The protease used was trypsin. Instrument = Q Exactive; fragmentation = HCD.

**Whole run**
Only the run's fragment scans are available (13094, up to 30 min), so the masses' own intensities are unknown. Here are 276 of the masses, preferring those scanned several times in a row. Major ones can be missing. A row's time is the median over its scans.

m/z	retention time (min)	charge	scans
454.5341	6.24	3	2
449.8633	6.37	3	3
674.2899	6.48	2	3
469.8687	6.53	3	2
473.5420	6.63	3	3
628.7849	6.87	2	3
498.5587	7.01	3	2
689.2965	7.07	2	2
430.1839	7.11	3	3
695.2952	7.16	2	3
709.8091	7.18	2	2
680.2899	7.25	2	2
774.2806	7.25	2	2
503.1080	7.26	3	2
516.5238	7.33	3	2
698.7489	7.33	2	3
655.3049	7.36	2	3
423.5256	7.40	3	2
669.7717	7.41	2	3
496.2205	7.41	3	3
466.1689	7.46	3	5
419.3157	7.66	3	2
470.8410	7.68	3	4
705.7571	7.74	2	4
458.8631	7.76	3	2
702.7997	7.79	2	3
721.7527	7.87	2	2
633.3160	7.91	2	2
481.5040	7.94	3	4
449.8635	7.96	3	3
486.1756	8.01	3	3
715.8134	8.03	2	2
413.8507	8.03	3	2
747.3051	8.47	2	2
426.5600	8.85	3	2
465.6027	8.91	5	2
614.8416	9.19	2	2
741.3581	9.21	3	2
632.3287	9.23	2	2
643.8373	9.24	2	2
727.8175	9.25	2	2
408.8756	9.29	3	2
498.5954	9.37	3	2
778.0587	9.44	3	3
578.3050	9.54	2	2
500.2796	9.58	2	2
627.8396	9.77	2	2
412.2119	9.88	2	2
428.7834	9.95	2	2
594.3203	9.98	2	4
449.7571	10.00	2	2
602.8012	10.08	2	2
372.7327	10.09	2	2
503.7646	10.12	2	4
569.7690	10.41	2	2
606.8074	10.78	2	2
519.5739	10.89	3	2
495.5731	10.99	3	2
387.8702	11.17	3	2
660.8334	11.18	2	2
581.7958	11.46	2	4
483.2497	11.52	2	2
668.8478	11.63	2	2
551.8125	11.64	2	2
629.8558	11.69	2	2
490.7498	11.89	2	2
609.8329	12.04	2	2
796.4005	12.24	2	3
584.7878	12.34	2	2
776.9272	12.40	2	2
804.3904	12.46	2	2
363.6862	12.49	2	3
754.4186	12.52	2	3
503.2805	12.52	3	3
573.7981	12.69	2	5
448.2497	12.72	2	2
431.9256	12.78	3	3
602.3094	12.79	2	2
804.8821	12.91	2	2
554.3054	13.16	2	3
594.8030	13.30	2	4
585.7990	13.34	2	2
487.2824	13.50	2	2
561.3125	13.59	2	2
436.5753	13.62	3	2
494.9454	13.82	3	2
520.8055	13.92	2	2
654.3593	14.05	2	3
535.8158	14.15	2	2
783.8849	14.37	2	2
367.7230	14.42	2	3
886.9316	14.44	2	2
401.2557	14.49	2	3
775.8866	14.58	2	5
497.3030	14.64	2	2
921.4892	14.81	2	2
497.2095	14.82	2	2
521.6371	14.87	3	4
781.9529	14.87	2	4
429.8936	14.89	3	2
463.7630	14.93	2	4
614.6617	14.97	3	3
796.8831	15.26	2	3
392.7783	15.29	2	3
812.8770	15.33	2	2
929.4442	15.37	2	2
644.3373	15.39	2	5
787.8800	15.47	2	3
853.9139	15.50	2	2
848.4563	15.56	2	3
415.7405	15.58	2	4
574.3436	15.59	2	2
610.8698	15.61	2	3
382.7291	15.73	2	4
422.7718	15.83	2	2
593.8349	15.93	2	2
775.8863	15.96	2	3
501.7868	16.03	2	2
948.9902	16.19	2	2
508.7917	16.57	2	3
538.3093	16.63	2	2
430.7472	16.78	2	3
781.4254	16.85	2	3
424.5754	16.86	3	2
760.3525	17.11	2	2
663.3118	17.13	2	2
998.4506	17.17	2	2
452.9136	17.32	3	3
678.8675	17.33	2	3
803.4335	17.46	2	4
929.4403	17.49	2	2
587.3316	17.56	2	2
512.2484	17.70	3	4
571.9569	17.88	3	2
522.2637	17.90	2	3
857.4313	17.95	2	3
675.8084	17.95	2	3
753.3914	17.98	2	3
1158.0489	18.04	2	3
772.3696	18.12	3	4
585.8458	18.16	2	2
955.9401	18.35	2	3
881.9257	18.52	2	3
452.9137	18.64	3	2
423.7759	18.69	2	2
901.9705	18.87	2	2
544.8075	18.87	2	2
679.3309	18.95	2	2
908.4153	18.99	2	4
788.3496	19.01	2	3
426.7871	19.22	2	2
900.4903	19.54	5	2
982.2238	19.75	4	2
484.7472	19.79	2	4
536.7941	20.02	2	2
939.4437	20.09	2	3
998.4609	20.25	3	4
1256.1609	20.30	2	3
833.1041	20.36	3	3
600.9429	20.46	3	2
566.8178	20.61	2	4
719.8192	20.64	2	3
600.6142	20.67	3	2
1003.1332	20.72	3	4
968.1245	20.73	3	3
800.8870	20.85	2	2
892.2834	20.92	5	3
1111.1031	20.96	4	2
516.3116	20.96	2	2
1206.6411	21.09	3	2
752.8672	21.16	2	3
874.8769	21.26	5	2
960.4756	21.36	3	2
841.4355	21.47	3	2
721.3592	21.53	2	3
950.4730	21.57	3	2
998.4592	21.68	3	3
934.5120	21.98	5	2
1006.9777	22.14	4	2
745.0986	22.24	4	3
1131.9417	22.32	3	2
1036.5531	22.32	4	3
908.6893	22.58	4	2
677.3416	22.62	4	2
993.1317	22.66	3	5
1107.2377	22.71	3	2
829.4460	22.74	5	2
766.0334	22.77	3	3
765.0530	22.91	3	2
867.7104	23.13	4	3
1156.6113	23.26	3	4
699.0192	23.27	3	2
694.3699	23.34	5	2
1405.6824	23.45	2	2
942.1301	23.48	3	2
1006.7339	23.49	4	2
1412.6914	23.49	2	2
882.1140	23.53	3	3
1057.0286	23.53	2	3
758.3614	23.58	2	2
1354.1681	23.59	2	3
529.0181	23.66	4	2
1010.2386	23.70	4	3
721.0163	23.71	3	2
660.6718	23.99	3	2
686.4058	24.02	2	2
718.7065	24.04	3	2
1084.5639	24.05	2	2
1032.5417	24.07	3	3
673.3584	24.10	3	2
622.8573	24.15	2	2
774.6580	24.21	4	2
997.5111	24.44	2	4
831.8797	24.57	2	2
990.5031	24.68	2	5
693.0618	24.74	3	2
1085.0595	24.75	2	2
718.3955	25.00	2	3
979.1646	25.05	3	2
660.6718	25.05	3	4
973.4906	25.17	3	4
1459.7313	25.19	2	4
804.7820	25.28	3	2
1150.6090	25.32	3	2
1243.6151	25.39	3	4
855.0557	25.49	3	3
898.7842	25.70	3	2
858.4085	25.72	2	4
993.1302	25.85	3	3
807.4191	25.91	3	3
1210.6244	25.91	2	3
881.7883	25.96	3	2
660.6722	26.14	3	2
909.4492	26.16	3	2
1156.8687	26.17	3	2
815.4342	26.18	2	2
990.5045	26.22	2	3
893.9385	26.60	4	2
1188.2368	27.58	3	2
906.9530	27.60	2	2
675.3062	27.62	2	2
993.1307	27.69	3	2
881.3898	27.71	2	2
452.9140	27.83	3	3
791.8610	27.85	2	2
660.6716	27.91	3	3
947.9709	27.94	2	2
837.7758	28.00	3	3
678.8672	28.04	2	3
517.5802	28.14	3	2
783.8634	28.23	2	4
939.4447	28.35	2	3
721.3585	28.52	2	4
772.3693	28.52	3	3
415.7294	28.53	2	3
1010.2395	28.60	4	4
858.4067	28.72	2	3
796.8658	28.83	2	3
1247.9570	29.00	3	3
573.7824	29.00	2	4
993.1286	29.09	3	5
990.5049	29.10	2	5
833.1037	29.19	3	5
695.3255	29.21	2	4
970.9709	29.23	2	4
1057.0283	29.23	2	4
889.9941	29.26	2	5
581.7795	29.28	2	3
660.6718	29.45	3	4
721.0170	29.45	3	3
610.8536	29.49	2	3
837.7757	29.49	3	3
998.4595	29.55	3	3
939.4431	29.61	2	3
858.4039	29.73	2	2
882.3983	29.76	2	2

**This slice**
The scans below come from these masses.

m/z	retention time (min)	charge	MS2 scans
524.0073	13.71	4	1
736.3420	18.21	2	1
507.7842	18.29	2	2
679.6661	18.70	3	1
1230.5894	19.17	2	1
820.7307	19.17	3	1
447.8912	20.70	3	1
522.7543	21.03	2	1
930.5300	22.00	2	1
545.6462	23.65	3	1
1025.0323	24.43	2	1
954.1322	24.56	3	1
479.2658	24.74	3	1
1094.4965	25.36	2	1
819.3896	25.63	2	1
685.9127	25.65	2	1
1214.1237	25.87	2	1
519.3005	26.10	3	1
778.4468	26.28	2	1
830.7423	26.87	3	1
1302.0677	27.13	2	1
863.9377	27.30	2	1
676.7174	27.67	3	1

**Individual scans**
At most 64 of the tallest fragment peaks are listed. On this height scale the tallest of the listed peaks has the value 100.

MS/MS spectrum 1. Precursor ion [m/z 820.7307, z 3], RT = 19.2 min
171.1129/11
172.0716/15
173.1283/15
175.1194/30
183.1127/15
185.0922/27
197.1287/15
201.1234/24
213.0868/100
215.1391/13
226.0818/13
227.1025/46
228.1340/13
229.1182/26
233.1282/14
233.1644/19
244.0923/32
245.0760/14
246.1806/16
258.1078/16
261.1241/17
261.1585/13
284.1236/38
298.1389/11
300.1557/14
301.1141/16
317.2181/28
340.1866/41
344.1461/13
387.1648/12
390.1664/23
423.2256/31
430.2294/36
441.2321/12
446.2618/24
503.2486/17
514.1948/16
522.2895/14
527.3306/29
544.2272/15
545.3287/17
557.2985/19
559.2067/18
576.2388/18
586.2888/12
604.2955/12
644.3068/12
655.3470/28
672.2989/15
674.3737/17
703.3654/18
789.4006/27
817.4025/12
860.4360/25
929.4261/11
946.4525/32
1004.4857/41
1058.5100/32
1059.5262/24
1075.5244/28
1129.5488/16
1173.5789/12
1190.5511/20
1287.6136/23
Best match: YPEITVNELNPDAGSADEVEAVK (high, 99%)
Annotation: 233.13 (a2), 244.09 (internal-DAG), 246.18 (y2), 261.12 (b2), 284.12 (internal-PDA), 300.16 (internal-VEA), 317.22 (y3), 340.19 (internal-PEI), 344.15 (internal-DEV), 390.17 (b3), 441.23 (internal-PEIT), 446.26 (y4), 503.25 (b4), 545.33 (y5), 586.29 (b5-H2O), 604.30 (b5), 644.31 (y13++), 674.37 (y6), 703.37 (b6), 789.40 (y7), 817.40 (b7), 860.44 (y8), 929.43 (b8-NH3), 946.45 (b8), 1004.49 (y10), 1058.51 (y11-NH3), 1059.53 (b9), 1075.52 (y11), 1173.58 (b10), 1190.55 (y12), 1287.61 (y13)

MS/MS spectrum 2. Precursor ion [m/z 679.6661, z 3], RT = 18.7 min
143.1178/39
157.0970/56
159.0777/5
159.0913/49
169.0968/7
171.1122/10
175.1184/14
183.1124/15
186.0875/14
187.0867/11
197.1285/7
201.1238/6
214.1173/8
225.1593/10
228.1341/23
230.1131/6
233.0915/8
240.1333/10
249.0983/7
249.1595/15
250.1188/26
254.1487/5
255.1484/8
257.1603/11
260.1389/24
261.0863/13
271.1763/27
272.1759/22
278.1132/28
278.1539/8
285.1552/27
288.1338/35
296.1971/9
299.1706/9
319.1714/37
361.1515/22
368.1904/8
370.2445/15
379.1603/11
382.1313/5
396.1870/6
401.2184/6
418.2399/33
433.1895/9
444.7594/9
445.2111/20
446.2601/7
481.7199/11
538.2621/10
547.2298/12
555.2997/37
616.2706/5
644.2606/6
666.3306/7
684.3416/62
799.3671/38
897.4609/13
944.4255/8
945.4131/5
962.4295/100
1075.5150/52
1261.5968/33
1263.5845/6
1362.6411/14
Best match: VGAGINYTWIYDEHVGSR (high, 99%)
Annotation: 143.12 (internal-GI-CO), 157.10 (b2), 159.09 (immonium W), 171.11 (internal-GI), 175.12 (y1), 186.09 (internal-GAG), 228.13 (b3), 250.12 (internal-NY-CO), 257.16 (a4), 260.14 (internal-TW-CO), 278.11 (internal-NY), 278.15 (y5++), 285.16 (b4), 288.13 (internal-TW), 299.17 (internal-GAGI), 319.17 (y3), 361.15 (internal-NYT-H2O), 379.16 (internal-NYT), 401.22 (y4-NH3), 418.24 (y4), 481.72 (y8++), 538.26 (y9++), 555.30 (y5), 666.33 (y6-H2O), 684.34 (y6), 799.37 (y7), 944.43 (y8-H2O), 945.41 (y8-NH3), 962.43 (y8), 1075.52 (y9), 1261.60 (y10), 1362.64 (y11)

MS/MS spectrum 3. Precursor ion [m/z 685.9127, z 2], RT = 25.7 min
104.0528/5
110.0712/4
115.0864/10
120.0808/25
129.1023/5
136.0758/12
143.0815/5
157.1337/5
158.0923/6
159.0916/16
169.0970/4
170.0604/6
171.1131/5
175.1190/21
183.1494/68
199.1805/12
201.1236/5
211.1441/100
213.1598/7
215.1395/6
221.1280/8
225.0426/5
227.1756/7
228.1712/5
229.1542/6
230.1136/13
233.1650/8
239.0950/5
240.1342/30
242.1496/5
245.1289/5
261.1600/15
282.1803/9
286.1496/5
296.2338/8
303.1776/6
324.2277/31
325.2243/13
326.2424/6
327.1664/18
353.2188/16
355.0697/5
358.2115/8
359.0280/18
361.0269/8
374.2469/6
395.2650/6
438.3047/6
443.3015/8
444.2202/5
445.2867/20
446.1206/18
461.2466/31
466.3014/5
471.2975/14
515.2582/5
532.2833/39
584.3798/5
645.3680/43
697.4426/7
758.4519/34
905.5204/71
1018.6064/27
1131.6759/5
Best match: AAPLIFLIAGTGAR (high, 99%)
Annotation: 115.09 (a2), 120.08 (immonium F), 143.08 (b2), 158.09 (y1-NH3), 169.10 (internal-AP), 175.12 (y1), 183.15 (internal-PL-CO), 199.18 (internal-LI-CO), 211.14 (internal-PL), 227.18 (internal-LI), 230.11 (internal-AGT), 233.17 (internal-IF-CO), 240.13 (b3), 242.15 (internal-IAG), 261.16 (internal-IF), 282.18 (internal-APL), 286.15 (y3-NH3), 303.18 (y3), 324.23 (internal-PLI), 325.22 (a4), 353.22 (b4), 374.25 (internal-LIF), 395.27 (internal-APLI), 438.30 (a5), 444.22 (y5-NH3), 461.25 (y5), 466.30 (b5), 471.30 (internal-PLIF), 515.26 (y6-NH3), 532.28 (y6), 584.38 (internal-PLIFL), 645.37 (y7), 758.45 (y8), 905.52 (y9), 1018.61 (y10)

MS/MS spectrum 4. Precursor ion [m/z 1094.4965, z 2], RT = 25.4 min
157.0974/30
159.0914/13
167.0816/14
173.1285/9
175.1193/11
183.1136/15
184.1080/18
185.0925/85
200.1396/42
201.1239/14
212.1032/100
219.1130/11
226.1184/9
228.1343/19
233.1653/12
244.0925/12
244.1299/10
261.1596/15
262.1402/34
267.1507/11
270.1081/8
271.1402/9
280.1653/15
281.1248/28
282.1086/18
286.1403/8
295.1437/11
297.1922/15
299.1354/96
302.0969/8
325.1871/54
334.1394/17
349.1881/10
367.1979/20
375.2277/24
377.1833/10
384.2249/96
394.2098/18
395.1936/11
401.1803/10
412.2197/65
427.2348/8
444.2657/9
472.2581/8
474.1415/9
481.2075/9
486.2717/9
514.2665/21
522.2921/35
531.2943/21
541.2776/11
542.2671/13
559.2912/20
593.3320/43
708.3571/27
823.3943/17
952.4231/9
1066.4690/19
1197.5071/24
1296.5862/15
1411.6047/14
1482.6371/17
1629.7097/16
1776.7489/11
Best match: SPNIFFADVMNEDDAFLDK (high, 99%)
Annotation: 157.10 (a2), 167.08 (b2-H2O), 184.11 (internal-PN-CO), 185.09 (b2), 200.14 (internal-NI-CO), 212.10 (internal-PN), 219.11 (internal-FA), 228.13 (internal-NI), 233.17 (internal-IF-CO), 244.09 (internal-NE), 244.13 (y2-H2O), 261.16 (internal-IF), 262.14 (y2), 267.15 (internal-FF-CO), 271.14 (a3), 281.12 (b3-H2O), 282.11 (b3-NH3), 286.14 (internal-ADV), 295.14 (internal-FF), 299.14 (b3), 302.10 (internal-DDA), 325.19 (internal-PNI), 334.14 (internal-FAD), 375.23 (y3), 384.22 (a4), 394.21 (b4-H2O), 395.19 (b4-NH3), 412.22 (b4), 472.26 (internal-PNIF), 481.21 (internal-FFAD), 522.29 (y4), 531.29 (a5), 541.28 (b5-H2O), 542.27 (b5-NH3), 559.29 (b5), 593.33 (y5), 708.36 (y6), 823.39 (y7), 952.42 (y8), 1066.47 (y9), 1197.51 (y10), 1296.59 (y11), 1411.60 (y12), 1482.64 (y13), 1629.71 (y14)

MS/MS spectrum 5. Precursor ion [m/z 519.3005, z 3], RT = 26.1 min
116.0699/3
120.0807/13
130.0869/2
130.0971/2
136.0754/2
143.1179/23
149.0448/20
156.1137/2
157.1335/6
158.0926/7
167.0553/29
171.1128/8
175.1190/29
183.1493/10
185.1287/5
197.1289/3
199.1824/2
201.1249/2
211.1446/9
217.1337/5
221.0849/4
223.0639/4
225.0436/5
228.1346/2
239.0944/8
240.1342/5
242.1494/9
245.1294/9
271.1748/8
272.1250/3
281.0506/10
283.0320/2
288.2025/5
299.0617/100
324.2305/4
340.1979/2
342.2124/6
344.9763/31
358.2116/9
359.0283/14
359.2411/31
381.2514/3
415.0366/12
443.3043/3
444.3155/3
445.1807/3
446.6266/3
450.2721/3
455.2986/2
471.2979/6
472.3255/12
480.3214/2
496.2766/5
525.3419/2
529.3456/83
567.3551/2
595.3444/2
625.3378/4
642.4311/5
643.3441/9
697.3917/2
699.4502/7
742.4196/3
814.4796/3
Best match: FPIIGDVDGLGLALR (high, 99%)
Annotation: 120.08 (immonium F), 143.12 (internal-IG-CO), 157.13 (internal-LA-CO), 158.09 (y1-NH3), 171.11 (internal-IG), 175.12 (y1), 183.15 (internal-PI-CO), 185.13 (internal-LA), 211.14 (internal-PI), 217.13 (a2), 228.13 (internal-GLG), 242.15 (internal-GLA), 245.13 (b2), 271.17 (y2-NH3), 272.13 (internal-GDV), 288.20 (y2), 324.23 (internal-PII), 340.20 (b3-H2O), 342.21 (y3-NH3), 358.21 (b3), 359.24 (y3), 381.25 (internal-PIIG), 443.30 (a4), 455.30 (y4-NH3), 471.30 (b4), 472.33 (y4), 496.28 (internal-PIIGD), 529.35 (y5), 595.34 (internal-PIIGDV), 625.34 (b6-H2O), 642.43 (y6), 643.34 (b6), 699.45 (y7), 742.42 (b7), 814.48 (y8)

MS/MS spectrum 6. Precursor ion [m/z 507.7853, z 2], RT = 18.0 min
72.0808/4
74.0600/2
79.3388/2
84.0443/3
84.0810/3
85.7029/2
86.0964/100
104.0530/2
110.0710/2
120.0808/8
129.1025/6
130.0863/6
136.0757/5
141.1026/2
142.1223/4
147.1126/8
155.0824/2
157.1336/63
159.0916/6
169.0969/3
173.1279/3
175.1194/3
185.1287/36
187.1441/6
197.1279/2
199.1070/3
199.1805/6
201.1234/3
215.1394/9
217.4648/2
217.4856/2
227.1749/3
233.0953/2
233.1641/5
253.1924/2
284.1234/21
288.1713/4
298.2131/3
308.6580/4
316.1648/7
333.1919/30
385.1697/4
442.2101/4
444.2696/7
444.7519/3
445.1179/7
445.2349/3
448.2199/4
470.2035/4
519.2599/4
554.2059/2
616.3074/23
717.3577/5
Best match: ALLTPADWK (high, 99%)
Annotation: 74.06 (immonium T), 84.08 (immonium K-NH3), 86.10 (immonium L/I), 129.10 (y1-H2O), 130.09 (y1-NH3), 141.10 (internal-PA-CO), 147.11 (y1), 157.13 (a2), 159.09 (immonium W), 169.10 (internal-PA), 185.13 (b2), 187.14 (internal-LT-CO), 197.13 (internal-LT-H2O), 199.11 (internal-TP), 199.18 (internal-LL-CO), 215.14 (internal-LT), 227.17 (internal-LL), 284.12 (internal-PAD), 298.21 (b3), 308.66 (y5++), 316.16 (y2-NH3), 333.19 (y2), 385.17 (internal-TPAD), 448.22 (y3), 470.20 (internal-PADW), 519.26 (y4), 616.31 (y5), 717.36 (y6)

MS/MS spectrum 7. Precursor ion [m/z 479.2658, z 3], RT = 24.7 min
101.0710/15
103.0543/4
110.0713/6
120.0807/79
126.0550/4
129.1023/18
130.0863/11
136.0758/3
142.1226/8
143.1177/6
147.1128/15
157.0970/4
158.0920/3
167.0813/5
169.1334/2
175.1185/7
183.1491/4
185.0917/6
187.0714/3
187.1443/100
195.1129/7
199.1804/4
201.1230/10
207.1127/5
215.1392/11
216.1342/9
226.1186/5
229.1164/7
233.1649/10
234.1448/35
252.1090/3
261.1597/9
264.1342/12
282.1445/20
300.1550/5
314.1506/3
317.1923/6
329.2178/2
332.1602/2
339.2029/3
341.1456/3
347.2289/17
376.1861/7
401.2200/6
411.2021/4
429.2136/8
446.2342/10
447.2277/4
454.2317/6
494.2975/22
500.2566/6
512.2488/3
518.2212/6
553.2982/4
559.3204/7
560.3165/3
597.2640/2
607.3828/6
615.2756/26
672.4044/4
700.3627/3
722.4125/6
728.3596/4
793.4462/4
Best match: TIPPSFADIFLSK (high, 99%)
Annotation: 120.08 (immonium F), 129.10 (y1-H2O), 130.09 (y1-NH3), 147.11 (y1), 157.10 (internal-PS-CO), 167.08 (internal-PS-H2O), 185.09 (internal-PS), 187.07 (internal-AD), 187.14 (a2), 195.11 (internal-PP), 201.12 (internal-LS), 215.14 (b2), 216.13 (y2-H2O), 229.12 (internal-DI), 233.16 (internal-IF-CO), 234.14 (y2), 261.16 (internal-IF), 264.13 (internal-PPS-H2O), 282.14 (internal-PPS), 300.16 (internal-ADI), 314.15 (internal-PSF-H2O), 329.22 (y3-H2O), 332.16 (internal-PSF), 347.23 (y3), 376.19 (internal-DIF), 429.21 (internal-PPSF), 447.23 (internal-FADI), 494.30 (y4), 518.22 (internal-PSFAD), 607.38 (y5), 615.28 (internal-PPSFAD), 722.41 (y6), 793.45 (y7)

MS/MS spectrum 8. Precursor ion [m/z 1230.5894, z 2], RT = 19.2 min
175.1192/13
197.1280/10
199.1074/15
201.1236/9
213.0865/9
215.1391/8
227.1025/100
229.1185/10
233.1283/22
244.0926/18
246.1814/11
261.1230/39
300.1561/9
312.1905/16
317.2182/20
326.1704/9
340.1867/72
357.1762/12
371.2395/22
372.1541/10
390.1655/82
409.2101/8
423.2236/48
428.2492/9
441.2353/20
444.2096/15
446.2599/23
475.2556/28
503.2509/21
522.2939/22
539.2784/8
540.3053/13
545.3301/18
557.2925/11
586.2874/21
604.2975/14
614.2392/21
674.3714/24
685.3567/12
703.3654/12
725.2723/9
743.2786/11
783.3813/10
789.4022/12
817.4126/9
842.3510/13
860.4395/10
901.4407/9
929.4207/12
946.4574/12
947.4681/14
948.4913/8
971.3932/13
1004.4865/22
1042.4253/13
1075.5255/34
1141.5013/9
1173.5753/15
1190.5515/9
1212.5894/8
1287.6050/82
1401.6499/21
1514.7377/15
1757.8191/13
The same neutral mass as scan 1, in a different charge state and at about the same time. The peaks in common include that scan's y5, y6, y7, y8, y10, y11, y12 and y13.
Best match: YPEITVNELNPDAGSADEVEAVK (high, 99%)
Annotation: 197.13 (internal-IT-H2O), 199.11 (internal-PE-CO), 201.12 (internal-TV), 213.09 (internal-PD), 215.14 (internal-IT), 227.10 (internal-PE), 229.12 (internal-EV), 233.13 (a2), 244.09 (internal-NE), 246.18 (y2), 261.12 (b2), 300.16 (internal-VEA), 317.22 (y3), 340.19 (internal-PEI), 357.18 (internal-NEL), 372.15 (b3-H2O), 390.17 (b3), 428.25 (y4-H2O), 441.24 (internal-PEIT), 444.21 (internal-TVNE), 446.26 (y4), 475.26 (a4), 503.25 (b4), 540.31 (internal-PEITV), 545.33 (y5), 586.29 (b5-H2O), 604.30 (b5), 674.37 (y6), 685.36 (b6-H2O), 703.37 (b6), 789.40 (y7), 817.41 (b7), 860.44 (y8), 929.42 (b8-NH3), 946.46 (b8), 947.47 (y9), 1004.49 (y10), 1075.53 (y11), 1173.58 (b10), 1190.55 (y12), 1287.61 (y13), 1401.65 (y14), 1514.74 (y15), 1757.82 (y17)

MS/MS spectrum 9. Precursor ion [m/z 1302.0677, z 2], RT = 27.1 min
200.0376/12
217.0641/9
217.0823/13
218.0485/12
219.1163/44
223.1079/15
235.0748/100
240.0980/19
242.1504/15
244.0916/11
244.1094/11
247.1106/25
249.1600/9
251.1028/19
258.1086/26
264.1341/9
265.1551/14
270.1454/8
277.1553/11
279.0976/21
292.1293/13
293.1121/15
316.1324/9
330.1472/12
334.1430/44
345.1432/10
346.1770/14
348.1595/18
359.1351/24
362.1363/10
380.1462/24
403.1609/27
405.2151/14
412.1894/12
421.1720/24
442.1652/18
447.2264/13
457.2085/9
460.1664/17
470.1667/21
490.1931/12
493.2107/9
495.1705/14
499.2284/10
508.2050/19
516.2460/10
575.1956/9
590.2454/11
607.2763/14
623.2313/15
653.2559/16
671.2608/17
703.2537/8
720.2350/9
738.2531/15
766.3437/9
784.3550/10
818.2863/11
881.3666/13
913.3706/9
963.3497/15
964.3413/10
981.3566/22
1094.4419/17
Best match: YDTDQDGWIQVSYEQYLSM(+15.99)VF (high, 99%)
Annotation: 251.10 (a2), 265.16 (y2), 279.10 (b2), 316.13 (internal-SM(+15.99)V-H2O), 330.15 (internal-LSM(+15.99)-H2O), 334.14 (internal-SM(+15.99)V), 345.14 (internal-TDQ), 348.16 (internal-LSM(+15.99)), 359.14 (internal-DGW), 362.14 (b3-H2O), 380.15 (b3), 403.16 (internal-YEQ-H2O), 405.22 (internal-QYL), 412.19 (y3), 421.17 (internal-YEQ), 447.23 (internal-LSM(+15.99)V), 460.17 (internal-DTDQ), 495.17 (b4), 499.23 (y4), 508.21 (internal-SYEQ), 623.23 (b5), 738.25 (b6), 963.35 (b8-H2O), 964.34 (b8-NH3), 981.36 (b8), 1094.44 (b9)

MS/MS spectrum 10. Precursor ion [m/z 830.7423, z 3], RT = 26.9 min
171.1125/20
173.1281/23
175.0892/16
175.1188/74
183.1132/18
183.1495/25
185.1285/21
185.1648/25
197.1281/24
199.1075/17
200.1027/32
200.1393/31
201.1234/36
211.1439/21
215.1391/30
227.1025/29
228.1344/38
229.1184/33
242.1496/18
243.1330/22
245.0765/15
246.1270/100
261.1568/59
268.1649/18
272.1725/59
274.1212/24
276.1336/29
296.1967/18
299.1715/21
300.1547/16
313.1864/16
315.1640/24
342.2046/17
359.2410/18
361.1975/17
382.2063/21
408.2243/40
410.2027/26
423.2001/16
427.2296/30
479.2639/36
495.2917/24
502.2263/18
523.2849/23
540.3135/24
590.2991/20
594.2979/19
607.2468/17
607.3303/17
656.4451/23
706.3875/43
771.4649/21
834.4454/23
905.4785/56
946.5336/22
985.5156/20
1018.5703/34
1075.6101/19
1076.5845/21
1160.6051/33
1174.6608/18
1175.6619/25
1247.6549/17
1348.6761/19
Best match: C(+71.04)VADFFQFLTSPEIQVFYHK (low, 40%)
Annotation: 246.13 (a2), 274.12 (b2), 523.28 (y8-H2O++), 594.30 (y4), 607.25 (b5), 1160.61 (y9), 1247.65 (y10), 1348.68 (y11)

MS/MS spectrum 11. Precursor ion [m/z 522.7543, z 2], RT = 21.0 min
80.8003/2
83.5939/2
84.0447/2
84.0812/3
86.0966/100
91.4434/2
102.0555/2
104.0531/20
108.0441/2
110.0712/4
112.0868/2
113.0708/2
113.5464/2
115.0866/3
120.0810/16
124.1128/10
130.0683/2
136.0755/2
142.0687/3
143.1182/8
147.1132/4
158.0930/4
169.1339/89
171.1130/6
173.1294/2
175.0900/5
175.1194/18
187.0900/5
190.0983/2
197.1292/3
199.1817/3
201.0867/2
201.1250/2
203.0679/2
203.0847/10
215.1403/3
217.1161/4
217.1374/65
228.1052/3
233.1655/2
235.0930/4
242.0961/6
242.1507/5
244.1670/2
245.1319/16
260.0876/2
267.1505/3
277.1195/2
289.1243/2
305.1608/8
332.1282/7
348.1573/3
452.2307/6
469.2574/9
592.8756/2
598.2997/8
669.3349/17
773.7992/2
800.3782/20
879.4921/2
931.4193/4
Best match: IMMAEFFR (high, 99%)
Annotation: 84.04 (immonium E-H2O), 86.10 (immonium L/I), 102.06 (immonium E), 104.05 (immonium M), 112.09 (immonium R-NH3), 120.08 (immonium F), 158.09 (y1-NH3), 175.09 (internal-MA-CO), 175.12 (y1), 201.09 (internal-AE), 203.08 (internal-MA), 217.14 (a2), 245.13 (b2), 277.12 (internal-EF), 305.16 (y2-NH3), 332.13 (internal-MAE), 348.16 (internal-AEF), 452.23 (y3-NH3), 469.26 (y3), 598.30 (y4), 669.33 (y5), 800.38 (y6), 931.42 (y7)

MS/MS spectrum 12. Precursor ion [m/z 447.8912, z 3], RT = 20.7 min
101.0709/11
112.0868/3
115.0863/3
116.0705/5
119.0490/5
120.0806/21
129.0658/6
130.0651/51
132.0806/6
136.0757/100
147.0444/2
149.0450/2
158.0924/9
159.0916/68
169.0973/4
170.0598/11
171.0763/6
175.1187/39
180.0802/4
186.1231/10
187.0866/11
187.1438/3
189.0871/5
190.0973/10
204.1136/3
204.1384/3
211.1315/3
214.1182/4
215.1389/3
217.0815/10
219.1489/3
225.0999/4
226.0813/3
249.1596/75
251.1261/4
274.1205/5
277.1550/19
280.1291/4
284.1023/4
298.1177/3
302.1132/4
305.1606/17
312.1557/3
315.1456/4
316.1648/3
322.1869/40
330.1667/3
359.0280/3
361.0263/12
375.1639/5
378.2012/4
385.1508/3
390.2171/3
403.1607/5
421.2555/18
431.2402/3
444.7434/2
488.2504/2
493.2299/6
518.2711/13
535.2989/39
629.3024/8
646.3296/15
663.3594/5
Best match: YITDWQNVFR (high, 99%)
Annotation: 101.07 (immonium Q), 112.09 (immonium R-NH3), 120.08 (immonium F), 136.08 (immonium Y), 158.09 (y1-NH3), 159.09 (immonium W), 175.12 (y1), 186.12 (internal-NV-CO), 187.14 (internal-IT-CO), 189.09 (internal-TD-CO), 211.13 (y3++), 214.12 (internal-NV), 215.14 (internal-IT), 217.08 (internal-TD), 249.16 (a2), 274.12 (internal-DW-CO), 277.16 (b2), 302.11 (internal-DW), 305.16 (y2-NH3), 312.16 (internal-ITD-H2O), 315.15 (internal-WQ), 322.19 (y2), 330.17 (internal-ITD), 378.20 (b3), 385.15 (internal-TDW-H2O), 403.16 (internal-TDW), 421.26 (y3), 493.23 (b4), 518.27 (y4-NH3), 535.30 (y4), 646.33 (y5-NH3), 663.36 (y5)

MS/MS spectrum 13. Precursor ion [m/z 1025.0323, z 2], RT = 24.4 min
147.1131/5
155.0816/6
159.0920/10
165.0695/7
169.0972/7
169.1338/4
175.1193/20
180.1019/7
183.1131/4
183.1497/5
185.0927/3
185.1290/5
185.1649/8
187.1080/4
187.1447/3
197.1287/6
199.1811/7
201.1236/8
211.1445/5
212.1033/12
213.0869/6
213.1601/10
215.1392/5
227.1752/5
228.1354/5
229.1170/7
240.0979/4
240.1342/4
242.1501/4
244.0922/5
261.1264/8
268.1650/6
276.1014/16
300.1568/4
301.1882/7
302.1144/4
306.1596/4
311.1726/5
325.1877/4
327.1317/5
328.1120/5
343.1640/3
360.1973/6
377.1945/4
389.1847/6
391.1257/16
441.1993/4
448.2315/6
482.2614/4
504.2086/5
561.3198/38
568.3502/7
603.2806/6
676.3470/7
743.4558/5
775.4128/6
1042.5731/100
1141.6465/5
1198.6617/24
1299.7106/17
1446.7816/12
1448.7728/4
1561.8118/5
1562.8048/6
Best match: VLM(+15.99)QDFTGVPAVVDLAAMR (high, 99%)
Annotation: 169.10 (internal-PA), 169.13 (internal-VP-CO), 175.12 (y1), 185.13 (internal-LA), 185.16 (a2), 197.13 (internal-VP), 201.12 (internal-DL-CO), 213.16 (b2), 229.12 (internal-DL), 244.09 (internal-QD), 261.13 (internal-LM(+15.99)), 268.17 (internal-VPA), 276.10 (internal-M(+15.99)Q), 300.16 (internal-DLA), 306.16 (y2), 325.19 (internal-GVPA), 360.20 (b3), 377.19 (y3), 389.18 (internal-LM(+15.99)Q), 391.13 (internal-M(+15.99)QD), 448.23 (y4), 482.26 (internal-PAVVD), 561.32 (y5), 603.28 (b5), 676.35 (y6), 775.41 (y7), 1042.57 (y10), 1141.65 (y11), 1198.66 (y12), 1299.71 (y13), 1446.78 (y14), 1561.81 (y15), 1562.80 (y15 isotope)

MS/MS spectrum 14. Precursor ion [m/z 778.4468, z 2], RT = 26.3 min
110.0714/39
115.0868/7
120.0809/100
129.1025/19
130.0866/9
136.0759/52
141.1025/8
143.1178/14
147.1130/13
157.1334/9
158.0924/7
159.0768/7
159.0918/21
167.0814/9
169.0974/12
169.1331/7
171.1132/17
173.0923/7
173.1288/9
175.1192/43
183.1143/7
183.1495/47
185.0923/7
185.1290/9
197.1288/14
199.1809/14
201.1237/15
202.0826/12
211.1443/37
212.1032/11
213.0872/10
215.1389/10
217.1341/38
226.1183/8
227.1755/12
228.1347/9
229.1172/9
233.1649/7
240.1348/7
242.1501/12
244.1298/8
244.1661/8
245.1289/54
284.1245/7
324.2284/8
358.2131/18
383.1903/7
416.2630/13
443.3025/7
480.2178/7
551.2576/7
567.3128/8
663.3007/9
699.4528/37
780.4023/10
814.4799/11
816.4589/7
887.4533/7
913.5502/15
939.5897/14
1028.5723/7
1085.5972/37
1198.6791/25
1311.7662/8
The same neutral mass as scan 5, in a different charge state and at about the same time. The peaks in common include scan 5's b2, b3, y1, y7 and y8.
Best match: FPIIGDVDGLGLALR (high, 98%)
Annotation: 120.08 (immonium F), 158.09 (y1-NH3), 175.12 (y1), 217.13 (a2), 228.13 (internal-GLG), 242.15 (internal-GLA), 245.13 (b2), 324.23 (internal-PII), 358.21 (b3), 699.45 (y7), 814.48 (y8), 913.55 (y9), 1028.57 (y10), 1085.60 (y11), 1198.68 (y12), 1311.77 (y13)

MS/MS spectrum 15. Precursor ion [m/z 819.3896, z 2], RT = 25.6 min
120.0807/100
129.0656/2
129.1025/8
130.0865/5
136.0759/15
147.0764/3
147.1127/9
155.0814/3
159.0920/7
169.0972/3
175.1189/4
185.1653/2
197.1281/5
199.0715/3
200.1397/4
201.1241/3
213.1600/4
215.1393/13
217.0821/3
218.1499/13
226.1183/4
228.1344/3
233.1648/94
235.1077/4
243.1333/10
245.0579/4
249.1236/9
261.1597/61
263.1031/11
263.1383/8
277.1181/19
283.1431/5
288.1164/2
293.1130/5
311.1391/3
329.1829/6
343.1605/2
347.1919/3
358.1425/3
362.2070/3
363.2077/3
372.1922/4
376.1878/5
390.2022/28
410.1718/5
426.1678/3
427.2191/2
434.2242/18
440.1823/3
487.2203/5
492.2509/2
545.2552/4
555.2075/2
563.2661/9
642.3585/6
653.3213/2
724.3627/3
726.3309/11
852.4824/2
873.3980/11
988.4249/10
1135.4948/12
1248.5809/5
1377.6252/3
Best match: LFELFDFYESEAK (high, 99%)
Annotation: 120.08 (immonium F), 129.10 (y1-H2O), 130.09 (y1-NH3), 136.08 (immonium Y), 147.11 (y1), 199.07 (internal-ES-H2O), 200.14 (y2-H2O), 201.12 (y2-NH3), 215.14 (internal-EL-CO), 217.08 (internal-ES), 218.15 (y2), 233.16 (a2), 235.11 (internal-FD-CO), 243.13 (internal-EL), 249.12 (internal-FE-CO), 261.16 (b2), 263.10 (internal-FD), 277.12 (internal-FE), 283.14 (internal-FY-CO), 288.12 (internal-SEA), 293.11 (internal-YE), 311.14 (internal-FY), 329.18 (y3-H2O), 347.19 (y3), 362.21 (a3), 372.19 (b3-H2O), 376.19 (internal-LFD), 390.20 (b3), 410.17 (internal-FDF), 426.17 (internal-DFY), 434.22 (y4), 440.18 (internal-FYE), 545.26 (y5-H2O), 555.21 (internal-DFYE), 563.27 (y5), 726.33 (y6), 873.40 (y7), 988.42 (y8), 1135.49 (y9), 1248.58 (y10), 1377.63 (y11)

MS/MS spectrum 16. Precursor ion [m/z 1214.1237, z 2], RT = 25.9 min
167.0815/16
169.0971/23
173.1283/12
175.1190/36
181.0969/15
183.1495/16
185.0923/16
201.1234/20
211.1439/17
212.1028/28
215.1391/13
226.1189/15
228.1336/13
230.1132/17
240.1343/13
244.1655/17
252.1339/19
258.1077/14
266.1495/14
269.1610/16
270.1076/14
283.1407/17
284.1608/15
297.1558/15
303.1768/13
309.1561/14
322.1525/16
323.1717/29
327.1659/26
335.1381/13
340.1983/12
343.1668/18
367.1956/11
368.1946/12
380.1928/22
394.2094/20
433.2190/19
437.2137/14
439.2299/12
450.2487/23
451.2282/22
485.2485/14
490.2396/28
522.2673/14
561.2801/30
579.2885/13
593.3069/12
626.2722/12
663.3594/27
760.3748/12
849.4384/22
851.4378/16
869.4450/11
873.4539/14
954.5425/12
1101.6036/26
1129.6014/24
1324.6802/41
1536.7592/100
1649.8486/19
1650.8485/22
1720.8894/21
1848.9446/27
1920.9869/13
Best match: GAGPGPAAGAALPDQSFLWNVFQR (fairly high, 90%)
Annotation: 175.12 (y1), 212.10 (internal-GPG), 226.12 (internal-AGP), 240.13 (internal-PAA), 252.13 (internal-PGP), 283.14 (b4), 297.16 (internal-GPAA), 303.18 (y2), 309.16 (internal-GPGP), 322.15 (b5-H2O), 323.17 (internal-PGPA), 368.19 (internal-PAAGA), 394.21 (internal-PGPAA), 433.22 (y3-NH3), 437.21 (b6), 439.23 (internal-PAAGAA), 450.25 (y3), 451.23 (internal-PGPAAG), 490.24 (b7-H2O), 561.28 (b8-H2O), 579.29 (b8), 663.36 (y5), 760.37 (b11-H2O), 849.44 (y6), 873.45 (b12-H2O), 1324.68 (y10), 1536.76 (y12), 1649.85 (y13), 1650.85 (y13 isotope), 1720.89 (y14), 1848.94 (y16)

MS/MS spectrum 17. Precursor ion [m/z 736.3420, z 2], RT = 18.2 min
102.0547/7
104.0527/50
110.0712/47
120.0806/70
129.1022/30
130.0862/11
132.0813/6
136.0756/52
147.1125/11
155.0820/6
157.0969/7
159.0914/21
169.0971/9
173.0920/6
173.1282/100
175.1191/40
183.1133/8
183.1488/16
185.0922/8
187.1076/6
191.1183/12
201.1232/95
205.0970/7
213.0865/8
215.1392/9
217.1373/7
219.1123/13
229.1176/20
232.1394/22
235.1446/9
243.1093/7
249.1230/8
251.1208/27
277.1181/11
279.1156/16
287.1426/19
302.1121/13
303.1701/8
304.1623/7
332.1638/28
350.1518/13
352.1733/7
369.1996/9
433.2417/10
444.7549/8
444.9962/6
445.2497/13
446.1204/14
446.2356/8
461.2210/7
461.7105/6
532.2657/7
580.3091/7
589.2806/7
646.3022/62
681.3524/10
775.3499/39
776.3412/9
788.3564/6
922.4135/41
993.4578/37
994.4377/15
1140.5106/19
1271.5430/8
Best match: SLMFAFEGGYHGR (high, 99%)
Annotation: 102.05 (immonium E), 104.05 (immonium M), 110.07 (immonium H), 120.08 (immonium F), 136.08 (immonium Y), 173.13 (a2), 175.12 (y1), 183.11 (b2-H2O), 191.12 (internal-FA-CO), 201.12 (b2), 219.11 (internal-FA), 232.14 (y2), 249.12 (internal-FE-CO), 251.12 (internal-MF-CO), 277.12 (internal-FE), 279.12 (internal-MF), 332.16 (b3), 350.15 (internal-MFA), 352.17 (y3-NH3), 369.20 (y3), 461.22 (b4-H2O), 461.71 (y8++), 532.27 (y4), 589.28 (y5), 646.30 (y6), 775.35 (y7), 922.41 (y8), 993.46 (y9), 1140.51 (y10), 1271.54 (y11)

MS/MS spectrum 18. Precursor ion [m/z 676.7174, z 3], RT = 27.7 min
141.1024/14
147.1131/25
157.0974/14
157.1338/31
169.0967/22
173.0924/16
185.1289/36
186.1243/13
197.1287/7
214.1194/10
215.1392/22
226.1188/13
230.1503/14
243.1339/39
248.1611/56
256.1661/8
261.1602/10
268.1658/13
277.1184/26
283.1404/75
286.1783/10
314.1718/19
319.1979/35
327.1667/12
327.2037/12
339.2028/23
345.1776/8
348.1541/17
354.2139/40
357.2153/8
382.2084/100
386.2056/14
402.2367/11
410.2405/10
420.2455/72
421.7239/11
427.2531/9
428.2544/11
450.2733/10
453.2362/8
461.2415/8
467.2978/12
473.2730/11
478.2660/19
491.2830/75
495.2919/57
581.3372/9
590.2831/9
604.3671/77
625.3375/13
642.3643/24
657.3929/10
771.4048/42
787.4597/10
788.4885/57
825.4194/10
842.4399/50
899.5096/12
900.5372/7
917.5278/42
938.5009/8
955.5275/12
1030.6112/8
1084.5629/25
Best match: GVPANVIFEALELALATATK (high, 99%)
Annotation: 147.11 (y1), 157.10 (b2), 230.15 (y2-H2O), 248.16 (y2), 256.17 (internal-ALA), 268.17 (internal-VPA), 283.14 (internal-PAN), 286.18 (internal-LAT), 314.17 (internal-EAL), 319.20 (y3), 327.20 (internal-NVI), 345.18 (internal-ATAT), 348.15 (internal-FEA), 357.22 (internal-ALAT), 382.21 (internal-VPAN), 402.24 (y4-H2O), 420.25 (y4), 427.25 (internal-ALEL), 461.24 (internal-IFEA), 473.27 (y5-H2O), 491.28 (y5), 495.29 (internal-PANVI), 604.37 (y6), 642.36 (internal-PANVIF), 657.39 (y7-H2O), 788.49 (y8), 917.53 (y9), 1030.61 (y10)

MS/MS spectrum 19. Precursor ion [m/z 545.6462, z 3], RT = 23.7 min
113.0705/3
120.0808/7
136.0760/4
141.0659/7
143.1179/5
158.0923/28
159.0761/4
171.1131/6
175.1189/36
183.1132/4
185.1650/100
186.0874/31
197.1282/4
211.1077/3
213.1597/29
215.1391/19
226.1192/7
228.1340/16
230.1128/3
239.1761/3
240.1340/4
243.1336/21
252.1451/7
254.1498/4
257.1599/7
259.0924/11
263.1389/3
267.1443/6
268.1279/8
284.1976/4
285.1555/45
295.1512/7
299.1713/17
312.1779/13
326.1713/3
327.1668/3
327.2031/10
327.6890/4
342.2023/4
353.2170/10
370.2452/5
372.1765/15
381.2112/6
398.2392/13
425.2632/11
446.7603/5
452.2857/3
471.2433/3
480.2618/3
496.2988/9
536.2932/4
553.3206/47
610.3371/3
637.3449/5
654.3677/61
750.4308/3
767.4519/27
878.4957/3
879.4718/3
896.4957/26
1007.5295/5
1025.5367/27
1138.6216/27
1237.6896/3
Best match: VLNAVLEEITGALHR (high, 99%)
Annotation: 141.07 (internal-TG-H2O), 143.12 (internal-AV-CO), 158.09 (y1-NH3), 159.08 (internal-TG), 171.11 (internal-AV), 175.12 (y1), 185.17 (a2), 186.09 (internal-NA), 197.13 (internal-IT-H2O), 213.16 (b2), 215.14 (internal-IT), 228.13 (internal-LN), 230.11 (internal-TGA), 243.13 (internal-LE), 259.09 (internal-EE), 284.20 (internal-AVL), 285.16 (internal-NAV), 295.15 (y2-NH3), 299.17 (internal-LNA), 312.18 (y2), 327.20 (b3), 327.69 (y6++), 342.20 (internal-VLE), 370.25 (a4), 372.18 (internal-LEE), 381.21 (b4-NH3), 398.24 (b4), 425.26 (y3), 471.24 (internal-VLEE), 496.30 (y4), 536.29 (y5-NH3), 553.32 (y5), 610.34 (y11-H2O++), 637.34 (y6-NH3), 654.37 (y6), 750.43 (y7-NH3), 767.45 (y7), 879.47 (y8-NH3), 896.50 (y8), 1007.53 (y9-H2O), 1025.54 (y9), 1138.62 (y10), 1237.69 (y11)

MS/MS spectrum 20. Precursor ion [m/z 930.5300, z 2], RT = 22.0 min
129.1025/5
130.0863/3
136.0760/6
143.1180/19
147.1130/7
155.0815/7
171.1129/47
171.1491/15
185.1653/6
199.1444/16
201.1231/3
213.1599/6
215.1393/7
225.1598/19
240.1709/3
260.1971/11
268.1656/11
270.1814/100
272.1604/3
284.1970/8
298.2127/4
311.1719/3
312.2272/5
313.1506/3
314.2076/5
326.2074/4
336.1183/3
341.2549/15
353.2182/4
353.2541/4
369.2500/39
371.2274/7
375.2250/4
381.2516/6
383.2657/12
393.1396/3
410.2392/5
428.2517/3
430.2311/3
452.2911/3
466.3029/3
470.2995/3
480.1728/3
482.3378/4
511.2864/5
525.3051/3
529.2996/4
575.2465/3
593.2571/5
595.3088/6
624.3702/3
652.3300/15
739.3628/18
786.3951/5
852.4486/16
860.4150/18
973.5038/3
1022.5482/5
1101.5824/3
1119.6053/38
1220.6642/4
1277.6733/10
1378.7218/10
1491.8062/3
Best match: AVVVITGTPGILSGGYDLK (high, 99%)
Annotation: 129.10 (y1-H2O), 130.09 (y1-NH3), 136.08 (immonium Y), 143.12 (a2), 147.11 (y1), 155.08 (internal-PG), 171.11 (b2), 171.15 (internal-VV-CO), 185.17 (internal-VI-CO), 199.14 (internal-VV), 201.12 (internal-LS), 213.16 (internal-VI), 215.14 (internal-IT), 260.20 (y2), 268.17 (internal-PGI), 270.18 (b3), 272.16 (internal-ITG), 284.20 (internal-GIL), 298.21 (internal-VVV), 312.23 (internal-VVI), 313.15 (internal-GTPG), 314.21 (internal-VIT), 336.12 (internal-GYD), 341.25 (a4), 369.25 (b4), 371.23 (internal-VITG), 375.23 (y3), 381.25 (internal-PGIL), 393.14 (internal-GGYD), 482.34 (b5), 525.31 (internal-PGILSG), 595.31 (y5), 652.33 (y6), 739.36 (y7), 852.45 (y8), 1022.55 (y10), 1119.61 (y11), 1220.66 (y12), 1277.67 (y13), 1378.72 (y14), 1491.81 (y15)

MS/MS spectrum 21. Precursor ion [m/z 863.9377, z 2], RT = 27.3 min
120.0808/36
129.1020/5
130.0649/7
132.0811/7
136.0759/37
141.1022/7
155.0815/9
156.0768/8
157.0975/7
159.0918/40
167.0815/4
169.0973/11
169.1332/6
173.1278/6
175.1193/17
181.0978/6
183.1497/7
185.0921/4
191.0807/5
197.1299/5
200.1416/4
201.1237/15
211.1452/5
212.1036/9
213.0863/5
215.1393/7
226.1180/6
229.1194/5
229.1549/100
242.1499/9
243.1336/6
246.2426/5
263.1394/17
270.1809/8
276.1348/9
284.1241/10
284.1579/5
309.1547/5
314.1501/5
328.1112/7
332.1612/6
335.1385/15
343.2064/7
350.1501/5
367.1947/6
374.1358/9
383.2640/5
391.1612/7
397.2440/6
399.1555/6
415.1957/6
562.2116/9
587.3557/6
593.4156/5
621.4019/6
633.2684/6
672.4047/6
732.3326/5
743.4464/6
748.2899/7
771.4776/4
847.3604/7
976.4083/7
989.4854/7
Best match: DPDAYWVEIIQPAPL (high, 99%)
Annotation: 136.08 (immonium Y), 159.09 (immonium W), 185.09 (a2), 211.15 (y2-H2O), 213.09 (b2), 229.15 (y2), 284.12 (internal-PDA), 328.11 (b3), 397.24 (y4), 399.16 (b4), 415.20 (internal-WVE), 562.21 (b5), 633.27 (internal-PDAYW), 732.33 (internal-PDAYWV), 748.29 (b6), 847.36 (b7), 976.41 (b8)

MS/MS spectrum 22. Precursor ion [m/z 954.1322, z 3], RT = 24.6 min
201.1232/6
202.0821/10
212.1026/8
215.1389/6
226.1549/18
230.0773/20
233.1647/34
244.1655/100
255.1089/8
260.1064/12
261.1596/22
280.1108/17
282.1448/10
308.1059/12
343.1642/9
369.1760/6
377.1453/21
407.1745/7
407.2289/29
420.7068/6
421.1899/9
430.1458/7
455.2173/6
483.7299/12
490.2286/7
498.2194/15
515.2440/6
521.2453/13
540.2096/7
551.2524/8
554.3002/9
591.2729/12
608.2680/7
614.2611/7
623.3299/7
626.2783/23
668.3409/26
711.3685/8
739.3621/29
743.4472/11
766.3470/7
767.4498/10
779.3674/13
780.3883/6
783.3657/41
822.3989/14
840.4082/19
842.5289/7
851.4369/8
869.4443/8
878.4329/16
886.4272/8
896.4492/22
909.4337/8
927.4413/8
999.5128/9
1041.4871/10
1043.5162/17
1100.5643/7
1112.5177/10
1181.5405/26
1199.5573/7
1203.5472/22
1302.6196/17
Best match: QRPEQ(+0.98)GLEWIGRIDSANGDSKYDPK (very low, 25%); alternatively QRPEQGLEWIGRIDSAN(+0.98)GDSKYDPK (very low, 20%); alternatively Q(+0.98)RPEQGLEWIGRIDSANGDSKYDPK (very low, 10%)
Annotation (first sequence): 226.15 (y2-H2O), 244.17 (y2), 455.22 (y8++), 591.27 (y11++), 909.43 (y8), 1181.54 (y11)

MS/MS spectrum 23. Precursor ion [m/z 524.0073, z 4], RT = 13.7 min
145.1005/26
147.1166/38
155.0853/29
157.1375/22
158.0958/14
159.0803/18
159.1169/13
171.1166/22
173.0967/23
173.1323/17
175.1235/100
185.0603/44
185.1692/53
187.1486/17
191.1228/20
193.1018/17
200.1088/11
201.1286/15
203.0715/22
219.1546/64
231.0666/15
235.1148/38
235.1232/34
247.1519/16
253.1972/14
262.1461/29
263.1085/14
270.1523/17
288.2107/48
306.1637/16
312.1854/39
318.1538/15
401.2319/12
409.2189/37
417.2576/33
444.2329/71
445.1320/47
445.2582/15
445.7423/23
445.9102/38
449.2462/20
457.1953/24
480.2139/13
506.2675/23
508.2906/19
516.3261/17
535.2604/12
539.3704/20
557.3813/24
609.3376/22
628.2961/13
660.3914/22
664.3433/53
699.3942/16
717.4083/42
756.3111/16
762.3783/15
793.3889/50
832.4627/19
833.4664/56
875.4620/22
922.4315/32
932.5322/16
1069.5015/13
Best match: none found

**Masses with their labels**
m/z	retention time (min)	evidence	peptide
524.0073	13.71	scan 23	unknown
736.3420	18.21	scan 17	SLMFAFEGGYHGR
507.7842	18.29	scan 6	ALLTPADWK
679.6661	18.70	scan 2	VGAGINYTWIYDEHVGSR
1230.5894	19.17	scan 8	YPEITVNELNPDAGSADEVEAVK
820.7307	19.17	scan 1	YPEITVNELNPDAGSADEVEAVK
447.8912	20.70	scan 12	YITDWQNVFR
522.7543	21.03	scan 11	IMMAEFFR
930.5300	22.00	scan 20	AVVVITGTPGILSGGYDLK
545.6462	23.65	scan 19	VLNAVLEEITGALHR
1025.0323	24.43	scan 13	VLM(+15.99)QDFTGVPAVVDLAAMR
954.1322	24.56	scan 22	QRPEQ(+0.98)GLEWIGRIDSANGDSKYDPK (only a guess)
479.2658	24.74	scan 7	TIPPSFADIFLSK
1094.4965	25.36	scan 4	SPNIFFADVMNEDDAFLDK
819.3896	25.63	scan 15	LFELFDFYESEAK
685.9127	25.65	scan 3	AAPLIFLIAGTGAR
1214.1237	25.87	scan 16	GAGPGPAAGAALPDQSFLWNVFQR
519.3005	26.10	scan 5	FPIIGDVDGLGLALR
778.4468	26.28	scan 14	FPIIGDVDGLGLALR
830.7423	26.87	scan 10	C(+71.04)VADFFQFLTSPEIQVFYHK (only a guess)
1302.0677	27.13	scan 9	YDTDQDGWIQVSYEQYLSM(+15.99)VF
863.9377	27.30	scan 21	DPDAYWVEIIQPAPL
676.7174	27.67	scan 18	GVPANVIFEALELALATATK